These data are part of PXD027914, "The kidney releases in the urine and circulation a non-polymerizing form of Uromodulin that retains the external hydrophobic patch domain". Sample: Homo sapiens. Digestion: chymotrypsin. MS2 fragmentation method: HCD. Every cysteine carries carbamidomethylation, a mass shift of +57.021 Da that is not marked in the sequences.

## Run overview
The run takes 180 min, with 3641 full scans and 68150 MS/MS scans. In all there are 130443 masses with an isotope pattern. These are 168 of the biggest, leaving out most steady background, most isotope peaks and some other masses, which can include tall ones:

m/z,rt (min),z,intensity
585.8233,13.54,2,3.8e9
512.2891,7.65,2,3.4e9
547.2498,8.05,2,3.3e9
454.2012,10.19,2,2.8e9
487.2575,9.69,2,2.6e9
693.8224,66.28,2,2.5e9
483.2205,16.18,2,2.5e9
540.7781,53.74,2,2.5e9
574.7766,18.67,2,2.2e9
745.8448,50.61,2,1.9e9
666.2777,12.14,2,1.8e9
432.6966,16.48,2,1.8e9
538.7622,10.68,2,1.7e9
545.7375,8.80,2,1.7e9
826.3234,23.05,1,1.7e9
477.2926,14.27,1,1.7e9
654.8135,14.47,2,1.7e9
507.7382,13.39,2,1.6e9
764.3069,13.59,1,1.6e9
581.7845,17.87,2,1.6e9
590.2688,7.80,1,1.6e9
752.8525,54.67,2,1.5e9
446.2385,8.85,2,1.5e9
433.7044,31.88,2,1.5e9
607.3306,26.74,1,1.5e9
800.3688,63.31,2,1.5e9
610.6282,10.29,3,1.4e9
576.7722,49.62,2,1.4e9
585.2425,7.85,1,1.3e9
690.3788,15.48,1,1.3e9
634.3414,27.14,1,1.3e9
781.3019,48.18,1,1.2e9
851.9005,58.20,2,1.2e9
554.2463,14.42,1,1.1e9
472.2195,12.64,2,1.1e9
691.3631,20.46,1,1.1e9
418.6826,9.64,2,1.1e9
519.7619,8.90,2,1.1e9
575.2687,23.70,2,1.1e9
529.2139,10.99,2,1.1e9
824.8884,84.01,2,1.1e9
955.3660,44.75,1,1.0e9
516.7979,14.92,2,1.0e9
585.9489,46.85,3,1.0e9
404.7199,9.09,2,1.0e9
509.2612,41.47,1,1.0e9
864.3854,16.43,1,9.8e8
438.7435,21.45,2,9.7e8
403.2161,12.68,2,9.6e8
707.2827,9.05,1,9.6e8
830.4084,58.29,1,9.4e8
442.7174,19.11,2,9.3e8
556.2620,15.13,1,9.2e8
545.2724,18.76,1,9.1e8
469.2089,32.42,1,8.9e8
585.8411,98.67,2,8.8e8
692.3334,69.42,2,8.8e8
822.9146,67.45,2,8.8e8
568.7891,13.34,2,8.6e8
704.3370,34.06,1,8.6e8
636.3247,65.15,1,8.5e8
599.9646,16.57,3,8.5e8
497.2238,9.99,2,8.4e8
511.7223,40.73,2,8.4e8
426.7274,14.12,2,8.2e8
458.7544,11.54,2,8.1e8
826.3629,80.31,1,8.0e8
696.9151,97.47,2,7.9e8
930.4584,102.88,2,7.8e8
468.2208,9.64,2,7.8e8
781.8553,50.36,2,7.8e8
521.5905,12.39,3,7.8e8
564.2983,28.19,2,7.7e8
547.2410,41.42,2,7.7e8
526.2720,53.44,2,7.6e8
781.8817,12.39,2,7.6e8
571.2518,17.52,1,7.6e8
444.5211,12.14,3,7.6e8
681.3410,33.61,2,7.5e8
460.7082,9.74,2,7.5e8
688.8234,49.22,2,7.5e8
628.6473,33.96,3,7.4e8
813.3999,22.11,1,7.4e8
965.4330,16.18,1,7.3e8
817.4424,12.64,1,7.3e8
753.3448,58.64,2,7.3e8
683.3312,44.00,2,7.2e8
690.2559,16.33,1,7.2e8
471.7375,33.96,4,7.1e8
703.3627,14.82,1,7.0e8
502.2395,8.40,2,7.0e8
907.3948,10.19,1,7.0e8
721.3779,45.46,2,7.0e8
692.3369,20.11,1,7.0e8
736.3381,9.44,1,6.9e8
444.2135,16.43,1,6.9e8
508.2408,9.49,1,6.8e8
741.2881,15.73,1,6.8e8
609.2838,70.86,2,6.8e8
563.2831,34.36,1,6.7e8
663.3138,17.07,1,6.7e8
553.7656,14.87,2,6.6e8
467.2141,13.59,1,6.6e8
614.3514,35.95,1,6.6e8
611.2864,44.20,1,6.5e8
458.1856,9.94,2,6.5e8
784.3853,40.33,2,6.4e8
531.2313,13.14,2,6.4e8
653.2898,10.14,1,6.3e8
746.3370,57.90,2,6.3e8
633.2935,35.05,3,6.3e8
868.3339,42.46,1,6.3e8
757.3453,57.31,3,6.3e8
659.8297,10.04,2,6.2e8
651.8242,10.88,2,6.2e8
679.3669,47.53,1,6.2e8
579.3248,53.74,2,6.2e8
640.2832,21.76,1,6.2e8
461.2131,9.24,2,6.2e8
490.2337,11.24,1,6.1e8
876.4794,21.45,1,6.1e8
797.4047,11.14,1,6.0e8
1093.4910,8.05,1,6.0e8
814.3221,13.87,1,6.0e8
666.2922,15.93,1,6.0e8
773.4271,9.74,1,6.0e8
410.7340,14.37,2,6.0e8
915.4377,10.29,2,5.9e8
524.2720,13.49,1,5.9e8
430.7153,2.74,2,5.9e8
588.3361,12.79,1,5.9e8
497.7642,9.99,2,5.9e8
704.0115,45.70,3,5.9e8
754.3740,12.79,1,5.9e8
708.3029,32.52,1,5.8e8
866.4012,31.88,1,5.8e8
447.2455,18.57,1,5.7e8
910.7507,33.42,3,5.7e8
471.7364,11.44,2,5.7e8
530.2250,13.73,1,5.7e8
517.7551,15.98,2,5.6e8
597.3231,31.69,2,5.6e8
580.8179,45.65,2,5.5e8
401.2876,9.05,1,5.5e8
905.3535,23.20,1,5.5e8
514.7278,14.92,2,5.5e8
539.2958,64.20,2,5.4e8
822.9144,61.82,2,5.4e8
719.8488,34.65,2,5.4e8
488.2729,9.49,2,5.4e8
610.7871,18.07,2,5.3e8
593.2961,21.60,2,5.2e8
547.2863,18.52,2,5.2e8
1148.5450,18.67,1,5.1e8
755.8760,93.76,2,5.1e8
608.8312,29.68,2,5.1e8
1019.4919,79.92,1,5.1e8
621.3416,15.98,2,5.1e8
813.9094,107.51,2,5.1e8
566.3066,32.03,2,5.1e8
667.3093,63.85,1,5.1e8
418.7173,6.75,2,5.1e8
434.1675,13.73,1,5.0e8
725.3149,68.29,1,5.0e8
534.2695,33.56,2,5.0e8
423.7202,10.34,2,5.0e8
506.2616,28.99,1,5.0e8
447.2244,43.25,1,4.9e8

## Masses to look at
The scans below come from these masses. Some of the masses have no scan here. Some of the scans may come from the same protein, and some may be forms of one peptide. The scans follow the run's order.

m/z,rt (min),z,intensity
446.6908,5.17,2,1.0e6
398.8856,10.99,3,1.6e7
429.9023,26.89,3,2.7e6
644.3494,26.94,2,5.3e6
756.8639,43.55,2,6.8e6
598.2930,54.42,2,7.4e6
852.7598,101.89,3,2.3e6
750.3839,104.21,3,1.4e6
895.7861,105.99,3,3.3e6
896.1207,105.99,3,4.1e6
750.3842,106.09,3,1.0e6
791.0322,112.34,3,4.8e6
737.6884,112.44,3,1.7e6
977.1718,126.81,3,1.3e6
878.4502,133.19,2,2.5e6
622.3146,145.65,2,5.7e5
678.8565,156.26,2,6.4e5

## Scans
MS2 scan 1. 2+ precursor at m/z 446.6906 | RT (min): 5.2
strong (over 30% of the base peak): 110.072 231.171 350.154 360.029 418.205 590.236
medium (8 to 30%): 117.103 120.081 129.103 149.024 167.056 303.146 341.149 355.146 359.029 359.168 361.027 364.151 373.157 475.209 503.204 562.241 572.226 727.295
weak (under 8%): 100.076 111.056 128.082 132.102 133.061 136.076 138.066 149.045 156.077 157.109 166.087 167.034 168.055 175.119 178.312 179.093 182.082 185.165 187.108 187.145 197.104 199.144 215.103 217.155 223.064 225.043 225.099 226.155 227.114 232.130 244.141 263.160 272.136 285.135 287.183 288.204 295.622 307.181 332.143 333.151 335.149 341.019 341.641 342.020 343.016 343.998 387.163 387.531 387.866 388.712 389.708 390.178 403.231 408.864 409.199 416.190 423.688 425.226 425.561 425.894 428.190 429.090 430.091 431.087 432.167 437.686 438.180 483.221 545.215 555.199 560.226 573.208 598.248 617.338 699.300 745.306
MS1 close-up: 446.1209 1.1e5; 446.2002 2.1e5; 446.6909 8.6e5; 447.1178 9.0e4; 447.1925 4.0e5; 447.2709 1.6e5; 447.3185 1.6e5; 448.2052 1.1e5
Annotated peaks:
* 166.087 = y1 +F
* 303.146 = y2 +H
* 390.178 = y3 +S
* 272.136 = b2 +RD
* 432.167 = b3 +C
* 503.204 = b4 +A
* 590.236 = b5 +S
* 295.622 = b5++
* 727.295 = b6 +H
* 364.151 = b6++
* 285.135 = y2-H2O
* 572.226 = b5-H2O
* 573.208 = b5-NH3
* 355.146 = b6-H2O++
* 244.141 = a2
* 475.209 = a4
* 562.241 = a5
* 699.300 = a6
* 437.686 = precursor-H2O++
* 438.180 = precursor-NH3++
* 110.072 = imm(H)
* 120.081 = imm(F)
Assignment: RDCASHF (prob. 98%)
From: Sulfhydryl oxidase 1 (QSOX1, O00391)

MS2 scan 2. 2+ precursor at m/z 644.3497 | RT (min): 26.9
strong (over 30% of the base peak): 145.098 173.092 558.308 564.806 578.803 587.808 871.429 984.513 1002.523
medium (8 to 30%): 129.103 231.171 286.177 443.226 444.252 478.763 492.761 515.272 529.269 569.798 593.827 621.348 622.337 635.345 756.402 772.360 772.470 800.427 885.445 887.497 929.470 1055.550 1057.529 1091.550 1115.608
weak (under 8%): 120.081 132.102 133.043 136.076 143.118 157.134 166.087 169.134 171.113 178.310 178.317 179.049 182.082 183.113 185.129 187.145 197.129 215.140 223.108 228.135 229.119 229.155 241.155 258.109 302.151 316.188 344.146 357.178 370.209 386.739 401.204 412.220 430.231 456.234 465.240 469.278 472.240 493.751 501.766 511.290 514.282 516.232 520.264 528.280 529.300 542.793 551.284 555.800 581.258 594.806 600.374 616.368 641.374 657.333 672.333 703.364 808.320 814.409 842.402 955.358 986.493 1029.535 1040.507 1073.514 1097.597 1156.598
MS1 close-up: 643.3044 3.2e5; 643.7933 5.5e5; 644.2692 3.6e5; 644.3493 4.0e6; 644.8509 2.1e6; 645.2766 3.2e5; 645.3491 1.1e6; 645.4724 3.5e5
Annotated peaks:
* 132.102 = y1 +L
* 231.171 = y2 +V
* 616.368 = y6
* 772.470 = y7 +R
* 386.739 = y7++
* 887.497 = y8 +D
* 444.252 = y8++
* 1002.523 = y9 +D
* 501.766 = y9++
* 1115.608 = y10 +L
* 558.308 = y10++
* 593.827 = y11++ +A
* 173.092 = b2 +TA
* 286.177 = b3 +L
* 401.204 = b4 +D
* 516.232 = b5 +D
* 672.333 = b6 +R
* 800.427 = b7 +K
* 929.470 = b8 +E
* 465.240 = b8++
* 986.493 = b9 +G
* 493.751 = b9++
* 1057.529 = b10 +A
* 529.269 = b10++
* 1156.598 = b11 +V
* 578.803 = b11++
* 984.513 = y9-H2O
* 492.761 = y9-H2O++
* 1097.597 = y10-H2O
* 456.234 = b8-H2O++
* 1040.507 = b10-NH3
* 520.264 = b10-H2O++
* 569.798 = b11-H2O++
* 145.098 = a2
* 1029.535 = a10
* 635.345 = precursor-H2O++
* 143.118 = internal AV-CO
* 157.134 = internal AL-CO
* 171.113 = internal AV
* 185.129 = internal AL
* 228.135 = internal GAV
* 229.119 = internal LD
* 258.109 = internal EGA
* 344.146 = internal LDD
* 357.178 = internal EGAV
Assignment: TALDDRKEGAVL (prob. 99%)
From: Sulfhydryl oxidase 1 (QSOX1, O00391)

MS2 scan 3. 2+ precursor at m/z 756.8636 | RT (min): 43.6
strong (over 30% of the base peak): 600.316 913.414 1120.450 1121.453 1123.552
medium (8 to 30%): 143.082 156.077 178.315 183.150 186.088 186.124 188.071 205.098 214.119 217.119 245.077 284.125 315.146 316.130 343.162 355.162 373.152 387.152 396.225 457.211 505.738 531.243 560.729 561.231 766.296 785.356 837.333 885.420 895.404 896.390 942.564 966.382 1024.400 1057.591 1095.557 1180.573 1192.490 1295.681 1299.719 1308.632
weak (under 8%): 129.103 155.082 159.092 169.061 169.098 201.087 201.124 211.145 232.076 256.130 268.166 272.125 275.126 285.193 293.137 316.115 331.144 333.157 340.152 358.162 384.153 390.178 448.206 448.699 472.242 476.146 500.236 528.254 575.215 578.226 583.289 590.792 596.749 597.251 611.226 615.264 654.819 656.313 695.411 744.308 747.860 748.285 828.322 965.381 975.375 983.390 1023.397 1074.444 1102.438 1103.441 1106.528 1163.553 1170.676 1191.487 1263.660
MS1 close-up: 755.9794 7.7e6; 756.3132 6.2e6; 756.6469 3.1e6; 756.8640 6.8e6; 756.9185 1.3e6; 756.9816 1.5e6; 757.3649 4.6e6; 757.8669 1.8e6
Annotated peaks:
* 205.098 = y1 +W
* 333.157 = y2 +Q
* 390.178 = y3 +G
* 600.316 = y5 +PL
* 528.254 = b4
* 656.313 = b5 +Q
* 785.356 = b6 +E
* 913.414 = b7 +Q
* 457.211 = b7++
* 505.738 = b8++ +P
* 1123.552 = b9 +L
* 1180.573 = b10 +G
* 590.792 = b10++
* 1308.632 = b11 +Q
* 654.819 = b11++
* 315.146 = y2-H2O
* 316.130 = y2-NH3
* 373.152 = y3-NH3
* 583.289 = y5-NH3
* 895.404 = b7-H2O
* 896.390 = b7-NH3
* 448.206 = b7-H2O++
* 448.699 = b7-NH3++
* 1106.528 = b9-NH3
* 1163.553 = b10-NH3
* 885.420 = a7
* 1095.557 = a9
* 747.860 = precursor-H2O++
* 268.166 = internal PLG
* 355.162 = internal EQP
* 387.152 = internal EQE
* 396.225 = internal QPLG
* 159.092 = imm(W)
Assignment: QRNEQEQPLGQW (prob. 99%)
From: Sulfhydryl oxidase 1 (QSOX1, O00391)

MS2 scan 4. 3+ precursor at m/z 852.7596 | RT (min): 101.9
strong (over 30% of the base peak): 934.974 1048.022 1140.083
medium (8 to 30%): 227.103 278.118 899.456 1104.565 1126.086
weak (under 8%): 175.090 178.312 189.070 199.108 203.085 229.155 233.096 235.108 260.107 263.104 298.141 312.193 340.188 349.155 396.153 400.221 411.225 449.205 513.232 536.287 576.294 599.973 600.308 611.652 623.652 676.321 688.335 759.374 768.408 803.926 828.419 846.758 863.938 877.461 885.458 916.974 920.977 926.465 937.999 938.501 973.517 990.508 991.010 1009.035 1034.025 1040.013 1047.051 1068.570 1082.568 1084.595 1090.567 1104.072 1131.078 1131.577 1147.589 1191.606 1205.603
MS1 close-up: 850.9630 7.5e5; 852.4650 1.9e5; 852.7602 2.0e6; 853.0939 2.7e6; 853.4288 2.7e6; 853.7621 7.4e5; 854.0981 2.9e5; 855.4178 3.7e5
Annotated peaks:
* 278.118 = y3 +MGA
* 349.155 = y4 +A
* 688.335 = y7 +PEL
* 759.374 = y8 +A
* 1147.589 = y24++
* 263.104 = b2 +DF
* 828.419 = b16++
* 863.938 = b17++ +A
* 899.456 = b18++ +A
* 934.974 = b19++ +A
* 1048.022 = b21++ +PE
* 1104.565 = b22++ +L
* 1140.083 = b23++ +A
* 1205.603 = b24++ +M
* 260.107 = y3-H2O
* 990.508 = y20-H2O++
* 991.010 = y20-NH3++
* 1131.078 = b23-H2O++
* 1131.577 = b23-NH3++
* 235.108 = a2
* 846.758 = precursor-H2O+++
* 175.090 = internal AM-CO
* 189.070 = internal MG
* 199.108 = internal PE-CO
* 203.085 = internal AM
* 227.103 = internal PE
* 298.141 = internal APE
* 340.188 = internal PEL
* 411.225 = internal APEL
Assignment: DFPAAGSAARRDVQNVAAAPELAMGA (prob. 90%)
From: Sulfhydryl oxidase 1 (QSOX1, O00391)

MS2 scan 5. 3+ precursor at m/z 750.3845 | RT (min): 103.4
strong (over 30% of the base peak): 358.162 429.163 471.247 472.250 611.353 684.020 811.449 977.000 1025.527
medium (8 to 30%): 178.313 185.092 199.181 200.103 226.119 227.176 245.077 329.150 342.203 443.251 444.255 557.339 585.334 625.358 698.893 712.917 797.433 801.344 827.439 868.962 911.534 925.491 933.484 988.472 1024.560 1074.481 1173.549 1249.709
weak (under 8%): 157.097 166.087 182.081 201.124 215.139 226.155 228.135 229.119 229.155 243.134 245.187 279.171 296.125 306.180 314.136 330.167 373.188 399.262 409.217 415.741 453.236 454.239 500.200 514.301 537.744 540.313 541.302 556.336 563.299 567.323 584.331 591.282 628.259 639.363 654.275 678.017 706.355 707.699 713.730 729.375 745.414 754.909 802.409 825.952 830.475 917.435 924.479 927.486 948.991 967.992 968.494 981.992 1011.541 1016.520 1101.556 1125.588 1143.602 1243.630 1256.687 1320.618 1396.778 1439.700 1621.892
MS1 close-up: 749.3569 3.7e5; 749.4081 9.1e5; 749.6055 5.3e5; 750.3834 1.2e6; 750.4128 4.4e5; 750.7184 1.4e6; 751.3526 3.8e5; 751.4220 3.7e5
Annotated peaks:
* 514.301 = y4
* 611.353 = y5 +P
* 306.180 = y5++
* 797.433 = y6 +W
* 925.491 = y7 +Q
* 1024.560 = y8 +V
* 1249.709 = y10 +PK
* 625.358 = y10++
* 1396.778 = y11 +F
* 698.893 = y11++
* 1621.892 = y13 +PQ
* 811.449 = y13++
* 868.962 = y14++ +D
* 933.484 = y15++ +E
* 977.000 = y16++ +S
* 1025.527 = y17++ +P
* 684.020 = y17+++
* 707.699 = y18+++ +A
* 200.103 = b3 +AGA
* 628.259 = b7
* 243.134 = y2-H2O
* 924.479 = y15-H2O++
* 967.992 = y16-H2O++
* 968.494 = y16-NH3++
* 1016.520 = y17-H2O++
* 226.119 = internal GAP
* 296.125 = internal PSE-H2O
* 314.136 = internal PSE
* 373.188 = internal PQF
* 429.163 = internal PSED
* 639.363 = internal PKVQW
* 654.275 = internal PSEDPQ
Assignment: AGAPSEDPQFPKVQWPPREL (prob. 99%)
From: Sulfhydryl oxidase 1 (QSOX1, O00391)

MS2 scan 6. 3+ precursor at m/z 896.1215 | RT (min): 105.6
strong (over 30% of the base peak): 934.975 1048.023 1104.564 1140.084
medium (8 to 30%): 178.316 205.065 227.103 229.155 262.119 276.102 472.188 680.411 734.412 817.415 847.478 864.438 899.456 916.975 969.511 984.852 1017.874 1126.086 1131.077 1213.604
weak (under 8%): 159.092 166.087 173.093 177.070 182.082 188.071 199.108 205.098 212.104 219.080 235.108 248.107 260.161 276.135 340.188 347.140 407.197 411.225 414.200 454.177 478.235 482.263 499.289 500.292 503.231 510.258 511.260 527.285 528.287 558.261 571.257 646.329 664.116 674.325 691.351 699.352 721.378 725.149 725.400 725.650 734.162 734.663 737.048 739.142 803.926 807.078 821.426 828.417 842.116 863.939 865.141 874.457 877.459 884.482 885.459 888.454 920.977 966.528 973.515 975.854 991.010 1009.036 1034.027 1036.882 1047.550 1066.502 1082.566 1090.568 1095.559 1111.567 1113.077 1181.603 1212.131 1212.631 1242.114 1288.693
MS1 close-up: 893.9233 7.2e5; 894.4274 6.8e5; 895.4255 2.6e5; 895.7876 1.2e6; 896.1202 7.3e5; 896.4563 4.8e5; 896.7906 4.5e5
Annotated peaks:
* 260.161 = y3 +GAL
* 407.197 = y4 +M[Oxidation]
* 478.235 = y5 +A
* 817.415 = y8 +PEL
* 888.454 = y9 +A
* 1212.131 = y25++
* 828.417 = b16++
* 863.939 = b17++ +A
* 899.456 = b18++ +A
* 934.975 = b19++ +A
* 1048.023 = b21++ +PE
* 1104.564 = b22++ +L
* 1140.084 = b23++ +A
* 1213.604 = b24++ +M[Oxidation]
* 1242.114 = b25++ +G
* 966.528 = y11-CH4SO
* 1095.559 = b22-H2O++
* 1131.077 = b23-H2O++
* 235.108 = a2
* 874.457 = precursor-CH4SO+++
* 177.070 = internal M[Oxidation]G-CO
* 199.108 = internal PE-CO
* 205.065 = internal M[Oxidation]G
* 219.080 = internal AM[Oxidation]
* 227.103 = internal PE
* 276.102 = internal AM[Oxidation]G
* 340.188 = internal PEL
* 347.140 = internal AM[Oxidation]GA
* 411.225 = internal APEL
* 558.261 = internal PELAM[Oxidation]
* 864.438 = b17++ isotope
* 1212.631 = y25++ isotope
Assignment: DFPAAGSAARRDVQNVAAAPELAM[Oxidation]GAL picked at isotope +1 (prob. 90%)
From: Sulfhydryl oxidase 1 (QSOX1, O00391)

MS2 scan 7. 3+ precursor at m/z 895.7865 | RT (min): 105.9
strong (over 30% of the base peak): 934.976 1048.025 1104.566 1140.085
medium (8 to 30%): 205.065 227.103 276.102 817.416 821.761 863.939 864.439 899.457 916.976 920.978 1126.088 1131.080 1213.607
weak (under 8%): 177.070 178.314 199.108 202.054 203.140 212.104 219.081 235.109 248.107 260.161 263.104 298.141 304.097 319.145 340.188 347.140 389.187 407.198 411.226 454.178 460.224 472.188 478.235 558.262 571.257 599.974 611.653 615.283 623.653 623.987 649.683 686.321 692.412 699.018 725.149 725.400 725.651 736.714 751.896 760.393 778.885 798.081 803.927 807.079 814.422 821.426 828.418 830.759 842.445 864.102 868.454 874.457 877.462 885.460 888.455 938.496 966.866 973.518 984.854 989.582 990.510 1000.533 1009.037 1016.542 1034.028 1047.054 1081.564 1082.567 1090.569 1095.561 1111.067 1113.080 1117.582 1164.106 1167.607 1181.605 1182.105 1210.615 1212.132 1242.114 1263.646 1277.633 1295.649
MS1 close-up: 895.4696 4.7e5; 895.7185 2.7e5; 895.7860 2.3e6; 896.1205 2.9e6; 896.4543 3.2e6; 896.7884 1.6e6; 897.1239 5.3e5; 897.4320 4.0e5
Compared with scan 4, the neutral mass is about 129.08 Da heavier. The peaks in common include that scan's b2, b16++, b17++, b18++, b19++, b21++, b22++ and b23++. Moved by the same mass, divided by the ion's charge: that scan's y3 to 407.198 (y4 here), y4 to 478.235 (y5 here), y7 to 817.416 (y8 here), y8 to 888.455 (y9 here), y24++ to 1212.132 (y25++ here).
Annotated peaks:
* 203.140 = y2 +AL
* 260.161 = y3 +G
* 407.198 = y4 +M[Oxidation]
* 478.235 = y5 +A
* 817.416 = y8 +PEL
* 888.455 = y9 +A
* 1212.132 = y25++
* 263.104 = b2 +DF
* 778.885 = b15++
* 828.418 = b16++ +V
* 863.939 = b17++ +A
* 899.457 = b18++ +A
* 934.976 = b19++ +A
* 1048.025 = b21++ +PE
* 1104.566 = b22++ +L
* 1140.085 = b23++ +A
* 1213.607 = b24++ +M[Oxidation]
* 1242.114 = b25++ +G
* 1277.633 = b26++ +A
* 389.187 = y4-H2O
* 1095.561 = b22-H2O++
* 1131.080 = b23-H2O++
* 235.109 = a2
* 874.457 = precursor-CH4SO+++
* 177.070 = internal M[Oxidation]G-CO
* 199.108 = internal PE-CO
* 205.065 = internal M[Oxidation]G
* 219.081 = internal AM[Oxidation]
* 227.103 = internal PE
* 276.102 = internal AM[Oxidation]G
* 298.141 = internal APE
* 340.188 = internal PEL
* 347.140 = internal AM[Oxidation]GA
* 411.226 = internal APEL
* 558.262 = internal PELAM[Oxidation]
* 615.283 = internal PELAM[Oxidation]G
* 864.439 = b17++ isotope
Assignment: DFPAAGSAARRDVQNVAAAPELAM[Oxidation]GAL (prob. 90%)
From: Sulfhydryl oxidase 1 (QSOX1, O00391)

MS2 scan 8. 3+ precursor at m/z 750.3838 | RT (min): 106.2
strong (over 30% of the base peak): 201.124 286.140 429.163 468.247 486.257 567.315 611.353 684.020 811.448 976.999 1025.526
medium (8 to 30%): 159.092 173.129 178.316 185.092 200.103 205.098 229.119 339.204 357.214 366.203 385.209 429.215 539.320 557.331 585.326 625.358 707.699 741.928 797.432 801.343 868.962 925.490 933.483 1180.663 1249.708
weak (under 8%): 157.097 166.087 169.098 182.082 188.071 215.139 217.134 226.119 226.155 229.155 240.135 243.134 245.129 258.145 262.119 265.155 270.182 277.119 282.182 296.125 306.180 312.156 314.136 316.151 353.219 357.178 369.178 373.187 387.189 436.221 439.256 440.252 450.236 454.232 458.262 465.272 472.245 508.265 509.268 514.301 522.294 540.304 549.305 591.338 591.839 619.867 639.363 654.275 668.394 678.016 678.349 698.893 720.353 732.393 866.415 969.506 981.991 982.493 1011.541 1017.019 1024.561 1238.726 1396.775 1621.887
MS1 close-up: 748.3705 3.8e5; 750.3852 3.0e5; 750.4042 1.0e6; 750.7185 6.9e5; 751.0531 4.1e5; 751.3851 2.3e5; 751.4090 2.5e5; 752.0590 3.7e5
Same precursor as scan 5, but 3 min later. Shared peaks include that scan's y13, y13++, y14++, y15++, y16++, y17++, y17+++ and y18+++.
Annotated peaks:
* 514.301 = y4
* 611.353 = y5 +P
* 306.180 = y5++
* 797.432 = y6 +W
* 925.490 = y7 +Q
* 1024.561 = y8 +V
* 1249.708 = y10 +PK
* 625.358 = y10++
* 1396.775 = y11 +F
* 698.893 = y11++
* 1621.887 = y13 +PQ
* 811.448 = y13++
* 868.962 = y14++ +D
* 933.483 = y15++ +E
* 976.999 = y16++ +S
* 1025.526 = y17++ +P
* 684.020 = y17+++
* 707.699 = y18+++ +A
* 200.103 = b3 +AGA
* 243.134 = y2-H2O
* 1017.019 = y17-NH3++
* 226.119 = internal GAP
* 296.125 = internal PSE-H2O
* 314.136 = internal PSE
* 373.187 = internal PQF
* 429.163 = internal PSED
* 639.363 = internal PKVQW
* 654.275 = internal PSEDPQ
* 159.092 = imm(W)
Assignment: AGAPSEDPQFPKVQWPPREL (prob. 99%)
From: Sulfhydryl oxidase 1 (QSOX1, O00391)

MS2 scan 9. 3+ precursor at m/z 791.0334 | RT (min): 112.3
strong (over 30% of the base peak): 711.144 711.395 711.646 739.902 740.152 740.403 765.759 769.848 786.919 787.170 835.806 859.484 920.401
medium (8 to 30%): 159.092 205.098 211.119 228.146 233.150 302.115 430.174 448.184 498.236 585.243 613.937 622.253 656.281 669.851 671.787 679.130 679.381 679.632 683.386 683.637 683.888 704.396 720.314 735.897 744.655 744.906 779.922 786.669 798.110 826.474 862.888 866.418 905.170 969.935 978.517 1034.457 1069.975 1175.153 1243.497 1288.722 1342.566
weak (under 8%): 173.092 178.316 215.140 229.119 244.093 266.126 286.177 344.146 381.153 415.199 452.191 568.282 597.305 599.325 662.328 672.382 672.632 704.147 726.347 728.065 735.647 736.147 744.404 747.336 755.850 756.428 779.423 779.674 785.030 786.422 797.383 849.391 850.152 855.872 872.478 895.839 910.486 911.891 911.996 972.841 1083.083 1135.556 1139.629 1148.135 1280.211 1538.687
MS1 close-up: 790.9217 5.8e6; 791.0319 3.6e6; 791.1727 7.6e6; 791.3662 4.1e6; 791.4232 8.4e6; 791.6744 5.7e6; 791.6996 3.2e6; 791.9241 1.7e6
Annotated peaks:
* 233.150 = y2 +TL
* 1243.497 = b10
* 622.253 = b10++
* 1342.566 = b11 +V
* 671.787 = b11++
* 720.314 = b12++ +P
* 1538.687 = b13 +V
* 769.848 = b13++
* 862.888 = b14++ +W
* 920.401 = b15++ +D
* 969.935 = b16++ +V
* 1034.457 = b17++ +E
* 1069.975 = b18++ +A
* 215.140 = y2-H2O
* 286.177 = y3-H2O
* 911.891 = b15-NH3++
* 785.030 = precursor-H2O+++
* 344.146 = internal DVE
* 381.153 = internal HNE
* 498.236 = internal PVWD
* 597.305 = internal PVWDV
* 726.347 = internal PVWDVE
* 159.092 = imm(W)
Assignment: CSACHNERLDVPVWDVEATL (prob. 90%)
From: Sulfhydryl oxidase 1 (QSOX1, O00391)

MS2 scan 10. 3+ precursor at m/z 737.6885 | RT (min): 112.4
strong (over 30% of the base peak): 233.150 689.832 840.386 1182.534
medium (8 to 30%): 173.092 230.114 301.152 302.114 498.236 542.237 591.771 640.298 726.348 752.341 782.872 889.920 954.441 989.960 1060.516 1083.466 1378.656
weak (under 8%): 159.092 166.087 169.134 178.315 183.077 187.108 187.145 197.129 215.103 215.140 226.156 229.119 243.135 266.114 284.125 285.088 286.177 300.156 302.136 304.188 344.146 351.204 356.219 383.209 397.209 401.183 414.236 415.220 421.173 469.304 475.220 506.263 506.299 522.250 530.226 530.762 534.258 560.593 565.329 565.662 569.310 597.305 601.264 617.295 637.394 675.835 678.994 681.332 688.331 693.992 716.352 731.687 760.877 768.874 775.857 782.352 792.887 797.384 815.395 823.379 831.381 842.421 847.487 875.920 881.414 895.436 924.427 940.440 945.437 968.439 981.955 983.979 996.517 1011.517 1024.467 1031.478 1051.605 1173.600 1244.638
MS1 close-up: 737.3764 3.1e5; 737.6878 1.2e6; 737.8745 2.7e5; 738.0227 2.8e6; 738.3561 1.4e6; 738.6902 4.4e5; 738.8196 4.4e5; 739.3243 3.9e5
Relative to scan 9, this peptide measures about 160.03 Da lighter. Recurring here: scan 9's y2. Shifted by that mass, divided by the ion's charge: scan 9's b10 to 1083.466 (b9 here), b10++ to 542.237 (b9++ here), b11 to 1182.534 (b10 here), b11++ to 591.771 (b10++ here), b12++ to 640.298 (b11++ here).
Annotated peaks:
* 233.150 = y2 +TL
* 304.188 = y3 +A
* 968.439 = b8
* 1083.466 = b9 +D
* 542.237 = b9++
* 1182.534 = b10 +V
* 591.771 = b10++
* 640.298 = b11++ +P
* 1378.656 = b12 +V
* 689.832 = b12++
* 782.872 = b13++ +W
* 840.386 = b14++ +D
* 889.920 = b15++ +V
* 954.441 = b16++ +E
* 989.960 = b17++ +A
* 215.140 = y2-H2O
* 286.177 = y3-H2O
* 415.220 = y4-H2O
* 815.395 = y7-H2O
* 1011.517 = y9-H2O
* 831.381 = b14-H2O++
* 881.414 = b15-NH3++
* 945.437 = b16-H2O++
* 1031.478 = b18-H2O++
* 940.440 = a8
* 731.687 = precursor-H2O+++
* 169.134 = internal VP-CO
* 173.092 = internal AT
* 187.108 = internal DV-CO
* 197.129 = internal VP
* 215.103 = internal DV
* 229.119 = internal LD
* 284.125 = internal EAT-H2O
* 300.156 = internal VEA
* 302.114 = internal WD
* 302.136 = internal EAT
* 344.146 = internal DVE
* 383.209 = internal PVW
* 401.183 = internal VWD
* 498.236 = internal PVWD
* 530.226 = internal WDVE
* 597.305 = internal PVWDV
* 726.348 = internal PVWDVE
* 159.092 = imm(W)
Assignment: SACHNERLDVPVWDVEATL (prob. 99%)
From: Sulfhydryl oxidase 1 (QSOX1, O00391)

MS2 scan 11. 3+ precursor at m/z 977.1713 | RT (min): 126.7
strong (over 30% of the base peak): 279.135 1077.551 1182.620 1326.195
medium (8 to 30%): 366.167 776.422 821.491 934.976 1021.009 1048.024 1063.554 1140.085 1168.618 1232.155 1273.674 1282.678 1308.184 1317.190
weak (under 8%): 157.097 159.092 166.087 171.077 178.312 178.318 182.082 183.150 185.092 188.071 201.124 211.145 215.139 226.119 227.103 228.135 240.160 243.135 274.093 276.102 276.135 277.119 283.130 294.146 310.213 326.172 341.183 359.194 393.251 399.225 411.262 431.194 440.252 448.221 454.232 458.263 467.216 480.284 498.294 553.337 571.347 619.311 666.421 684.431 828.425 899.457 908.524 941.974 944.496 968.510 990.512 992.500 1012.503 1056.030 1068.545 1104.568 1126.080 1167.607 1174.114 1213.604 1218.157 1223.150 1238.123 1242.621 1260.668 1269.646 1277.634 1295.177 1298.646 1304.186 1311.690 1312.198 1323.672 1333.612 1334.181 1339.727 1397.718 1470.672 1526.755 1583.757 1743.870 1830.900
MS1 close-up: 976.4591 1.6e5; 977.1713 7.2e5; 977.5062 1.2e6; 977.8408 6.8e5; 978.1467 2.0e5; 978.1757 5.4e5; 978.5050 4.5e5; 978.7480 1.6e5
Annotated peaks:
* 431.194 = b4
* 828.425 = b16++
* 899.457 = b18++ +AA
* 934.976 = b19++ +A
* 1048.024 = b21++ +PE
* 1104.568 = b22++ +L
* 1140.085 = b23++ +A
* 1213.604 = b24++ +M[Oxidation]
* 1277.634 = b26++ +GA
* 1334.181 = b27++ +L
* 243.135 = y2-H2O
* 1397.718 = y28-H2O++
Assignment: DFPAAGSAARRDVQNVAAAPELAM[Oxidation]GALEL picked at isotope +2 (prob. 90%)
From: Sulfhydryl oxidase 1 (QSOX1, O00391)

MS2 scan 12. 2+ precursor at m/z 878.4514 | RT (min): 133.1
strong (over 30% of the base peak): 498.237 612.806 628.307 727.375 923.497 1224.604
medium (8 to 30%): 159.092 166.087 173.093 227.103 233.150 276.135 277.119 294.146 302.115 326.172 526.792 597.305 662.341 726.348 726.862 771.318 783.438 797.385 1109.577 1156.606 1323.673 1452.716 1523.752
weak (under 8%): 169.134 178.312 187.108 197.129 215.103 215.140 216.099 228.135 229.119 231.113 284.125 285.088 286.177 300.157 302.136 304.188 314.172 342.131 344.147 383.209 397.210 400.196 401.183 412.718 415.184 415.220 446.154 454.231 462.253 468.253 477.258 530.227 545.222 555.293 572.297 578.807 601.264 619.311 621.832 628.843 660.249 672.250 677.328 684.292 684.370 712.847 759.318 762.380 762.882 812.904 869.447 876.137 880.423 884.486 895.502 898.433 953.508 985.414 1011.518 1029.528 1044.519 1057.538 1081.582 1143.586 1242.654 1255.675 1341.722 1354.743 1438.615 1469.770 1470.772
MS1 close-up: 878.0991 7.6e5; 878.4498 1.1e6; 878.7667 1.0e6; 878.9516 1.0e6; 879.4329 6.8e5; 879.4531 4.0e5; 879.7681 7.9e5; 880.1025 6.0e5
Relative to scan 10, the neutral mass is about 455.16 Da lighter. The peaks in common include scan 10's y2 and y3. Shifted by that mass, divided by the ion's charge: that scan's b9 to 628.307 (b5 here), b10 to 727.375 (b6 here), b11++ to 412.718 (b7++ here), b12 to 923.497 (b8 here), b12++ to 462.253 (b8++ here).
Annotated peaks:
* 233.150 = y2 +TL
* 304.188 = y3 +A
* 1029.528 = y9
* 400.196 = b3 +NER
* 628.307 = b5 +LD
* 727.375 = b6 +V
* 412.718 = b7++ +P
* 923.497 = b8 +V
* 462.253 = b8++
* 1109.577 = b9 +W
* 555.293 = b9++
* 1224.604 = b10 +D
* 612.806 = b10++
* 1323.673 = b11 +V
* 662.341 = b11++
* 1452.716 = b12 +E
* 726.862 = b12++
* 1523.752 = b13 +A
* 762.380 = b13++
* 812.904 = b14++ +T
* 215.140 = y2-H2O
* 286.177 = y3-H2O
* 415.220 = y4-H2O
* 1011.518 = y9-H2O
* 216.099 = a2
* 895.502 = a8
* 1081.582 = a9
* 869.447 = precursor-H2O++
* 169.134 = internal VP-CO
* 173.093 = internal AT
* 187.108 = internal DV-CO
* 197.129 = internal VP
* 215.103 = internal DV
* 229.119 = internal LD
* 284.125 = internal EAT-H2O
* 300.157 = internal VEA
* 302.115 = internal WD
* 302.136 = internal EAT
* 344.147 = internal DVE
* 383.209 = internal PVW
* 401.183 = internal VWD
* 415.184 = internal DVEA
* 498.237 = internal PVWD
* 530.227 = internal WDVE
* 597.305 = internal PVWDV
* 726.348 = internal PVWDVE
* 159.092 = imm(W)
* 762.882 = b13++ isotope
Assignment: NERLDVPVWDVEATL (prob. 99%)
From: Sulfhydryl oxidase 1 (QSOX1, O00391)

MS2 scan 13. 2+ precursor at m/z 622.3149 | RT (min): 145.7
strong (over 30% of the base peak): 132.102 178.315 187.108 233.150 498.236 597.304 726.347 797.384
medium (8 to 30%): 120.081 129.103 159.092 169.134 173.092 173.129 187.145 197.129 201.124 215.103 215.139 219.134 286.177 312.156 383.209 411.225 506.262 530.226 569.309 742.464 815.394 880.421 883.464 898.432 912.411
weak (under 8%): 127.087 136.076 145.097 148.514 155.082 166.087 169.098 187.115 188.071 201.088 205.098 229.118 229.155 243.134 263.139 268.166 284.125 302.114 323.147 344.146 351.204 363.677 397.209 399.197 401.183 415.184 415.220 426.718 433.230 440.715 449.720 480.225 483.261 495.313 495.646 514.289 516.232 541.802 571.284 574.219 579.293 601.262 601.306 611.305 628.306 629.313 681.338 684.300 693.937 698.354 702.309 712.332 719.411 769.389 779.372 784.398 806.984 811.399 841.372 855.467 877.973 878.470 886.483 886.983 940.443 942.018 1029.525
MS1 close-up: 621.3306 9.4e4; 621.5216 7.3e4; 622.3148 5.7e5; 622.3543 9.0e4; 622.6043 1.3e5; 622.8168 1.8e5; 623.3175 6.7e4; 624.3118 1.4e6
Relative to scan 12, the neutral mass is about 512.27 Da lighter. Recurring here: that scan's y2 and y9. Moved by the same mass: scan 12's b6 to 215.103 (b2 here), b8 to 411.225 (b4 here), b9 to 597.304 (b5 here), b10 to 712.332 (b6 here), b11 to 811.399 (b7 here).
Annotated peaks:
* 132.102 = y1 +L
* 233.150 = y2 +T
* 433.230 = y4 +EA
* 1029.525 = y9
* 215.103 = b2 +DV
* 312.156 = b3 +P
* 411.225 = b4 +V
* 597.304 = b5 +W
* 712.332 = b6 +D
* 811.399 = b7 +V
* 940.443 = b8 +E
* 215.139 = y2-H2O
* 286.177 = y3-H2O
* 415.220 = y4-H2O
* 514.289 = y5-H2O
* 629.313 = y6-H2O
* 815.394 = y7-H2O
* 579.293 = b5-H2O
* 187.108 = a2
* 569.309 = a5
* 344.146 = internal DVE
* 383.209 = internal PVW
* 401.183 = internal VWD
* 415.184 = internal DVEA
* 498.236 = internal PVWD
* 530.226 = internal WDVE
* 726.347 = internal PVWDVE
* 159.092 = imm(W)
Assignment: DVPVWDVEATL (prob. 99%)
From: Sulfhydryl oxidase 1 (QSOX1, O00391)

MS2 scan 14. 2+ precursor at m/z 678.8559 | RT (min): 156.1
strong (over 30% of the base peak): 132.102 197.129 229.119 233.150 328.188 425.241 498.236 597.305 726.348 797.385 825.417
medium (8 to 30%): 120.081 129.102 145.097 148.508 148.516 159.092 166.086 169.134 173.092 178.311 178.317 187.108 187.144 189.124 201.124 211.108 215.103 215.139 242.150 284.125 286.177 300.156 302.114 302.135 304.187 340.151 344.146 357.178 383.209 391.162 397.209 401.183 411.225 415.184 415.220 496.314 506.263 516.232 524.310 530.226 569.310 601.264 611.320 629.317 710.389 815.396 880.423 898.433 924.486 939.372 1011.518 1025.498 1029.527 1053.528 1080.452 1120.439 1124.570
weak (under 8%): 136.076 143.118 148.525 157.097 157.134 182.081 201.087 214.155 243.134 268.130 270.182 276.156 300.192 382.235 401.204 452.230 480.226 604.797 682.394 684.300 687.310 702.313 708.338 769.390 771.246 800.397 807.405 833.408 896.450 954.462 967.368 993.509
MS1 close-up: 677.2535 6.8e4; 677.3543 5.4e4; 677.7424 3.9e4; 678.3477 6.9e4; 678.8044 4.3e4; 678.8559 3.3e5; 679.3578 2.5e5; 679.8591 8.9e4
Compared with scan 13, the neutral mass is about 113.08 Da heavier. Recurring here: that scan's y1, y2 and y9. Moved by the same mass: scan 13's b2 to 328.188 (b3 here), b3 to 425.241 (b4 here), b4 to 524.310 (b5 here), b5 to 710.389 (b6 here), b6 to 825.417 (b7 here).
Annotated peaks:
* 132.102 = y1 +L
* 233.150 = y2 +T
* 304.187 = y3 +A
* 833.408 = y7
* 1029.527 = y9 +PV
* 229.119 = b2 +LD
* 328.188 = b3 +V
* 425.241 = b4 +P
* 524.310 = b5 +V
* 710.389 = b6 +W
* 825.417 = b7 +D
* 924.486 = b8 +V
* 1053.528 = b9 +E
* 1124.570 = b10 +A
* 215.139 = y2-H2O
* 286.177 = y3-H2O
* 415.220 = y4-H2O
* 629.317 = y6-H2O
* 815.396 = y7-H2O
* 1011.518 = y9-H2O
* 211.108 = b2-H2O
* 807.405 = b7-H2O
* 201.124 = a2
* 300.192 = a3
* 496.314 = a5
* 682.394 = a6
* 284.125 = internal EAT-H2O
* 300.156 = internal VEA
* 302.135 = internal EAT
* 344.146 = internal DVE
* 383.209 = internal PVW
* 401.183 = internal VWD
* 401.204 = internal VEAT
* 411.225 = internal DVPV
* 415.184 = internal DVEA
* 498.236 = internal PVWD
* 530.226 = internal WDVE
* 597.305 = internal PVWDV
* 726.348 = internal PVWDVE
* 159.092 = imm(W)
Assignment: LDVPVWDVEATL (prob. 99%)
From: Sulfhydryl oxidase 1 (QSOX1, O00391)

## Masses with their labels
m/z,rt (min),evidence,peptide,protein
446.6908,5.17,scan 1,RDCASHF,QSOX1
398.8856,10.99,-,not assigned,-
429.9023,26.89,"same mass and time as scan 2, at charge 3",TALDDRKEGAVL,QSOX1
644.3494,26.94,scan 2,TALDDRKEGAVL,QSOX1
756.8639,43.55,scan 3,QRNEQEQPLGQW,QSOX1
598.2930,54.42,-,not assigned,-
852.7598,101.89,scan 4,DFPAAGSAARRDVQNVAAAPELAMGA,QSOX1
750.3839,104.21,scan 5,AGAPSEDPQFPKVQWPPREL,QSOX1
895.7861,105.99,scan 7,DFPAAGSAARRDVQNVAAAPELAM[Oxidation]GAL,QSOX1
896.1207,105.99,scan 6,DFPAAGSAARRDVQNVAAAPELAM[Oxidation]GAL picked at isotope +1,QSOX1
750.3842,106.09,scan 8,AGAPSEDPQFPKVQWPPREL,QSOX1
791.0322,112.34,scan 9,CSACHNERLDVPVWDVEATL,QSOX1
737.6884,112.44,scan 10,SACHNERLDVPVWDVEATL,QSOX1
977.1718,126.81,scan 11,DFPAAGSAARRDVQNVAAAPELAM[Oxidation]GALEL picked at isotope +2,QSOX1
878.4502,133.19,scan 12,NERLDVPVWDVEATL,QSOX1
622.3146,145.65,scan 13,DVPVWDVEATL,QSOX1
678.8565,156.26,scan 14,LDVPVWDVEATL,QSOX1

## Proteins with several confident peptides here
- Scans 1, 2, 3, 4, 5, 6, 7, 8, 9, 10, 11, 12, 13 and 14: 12 peptides of Sulfhydryl oxidase 1 (QSOX1, O00391). These scans cover residues 373-384, 450-456, 489-528, 543-571 and 629-640 of its 747 residues.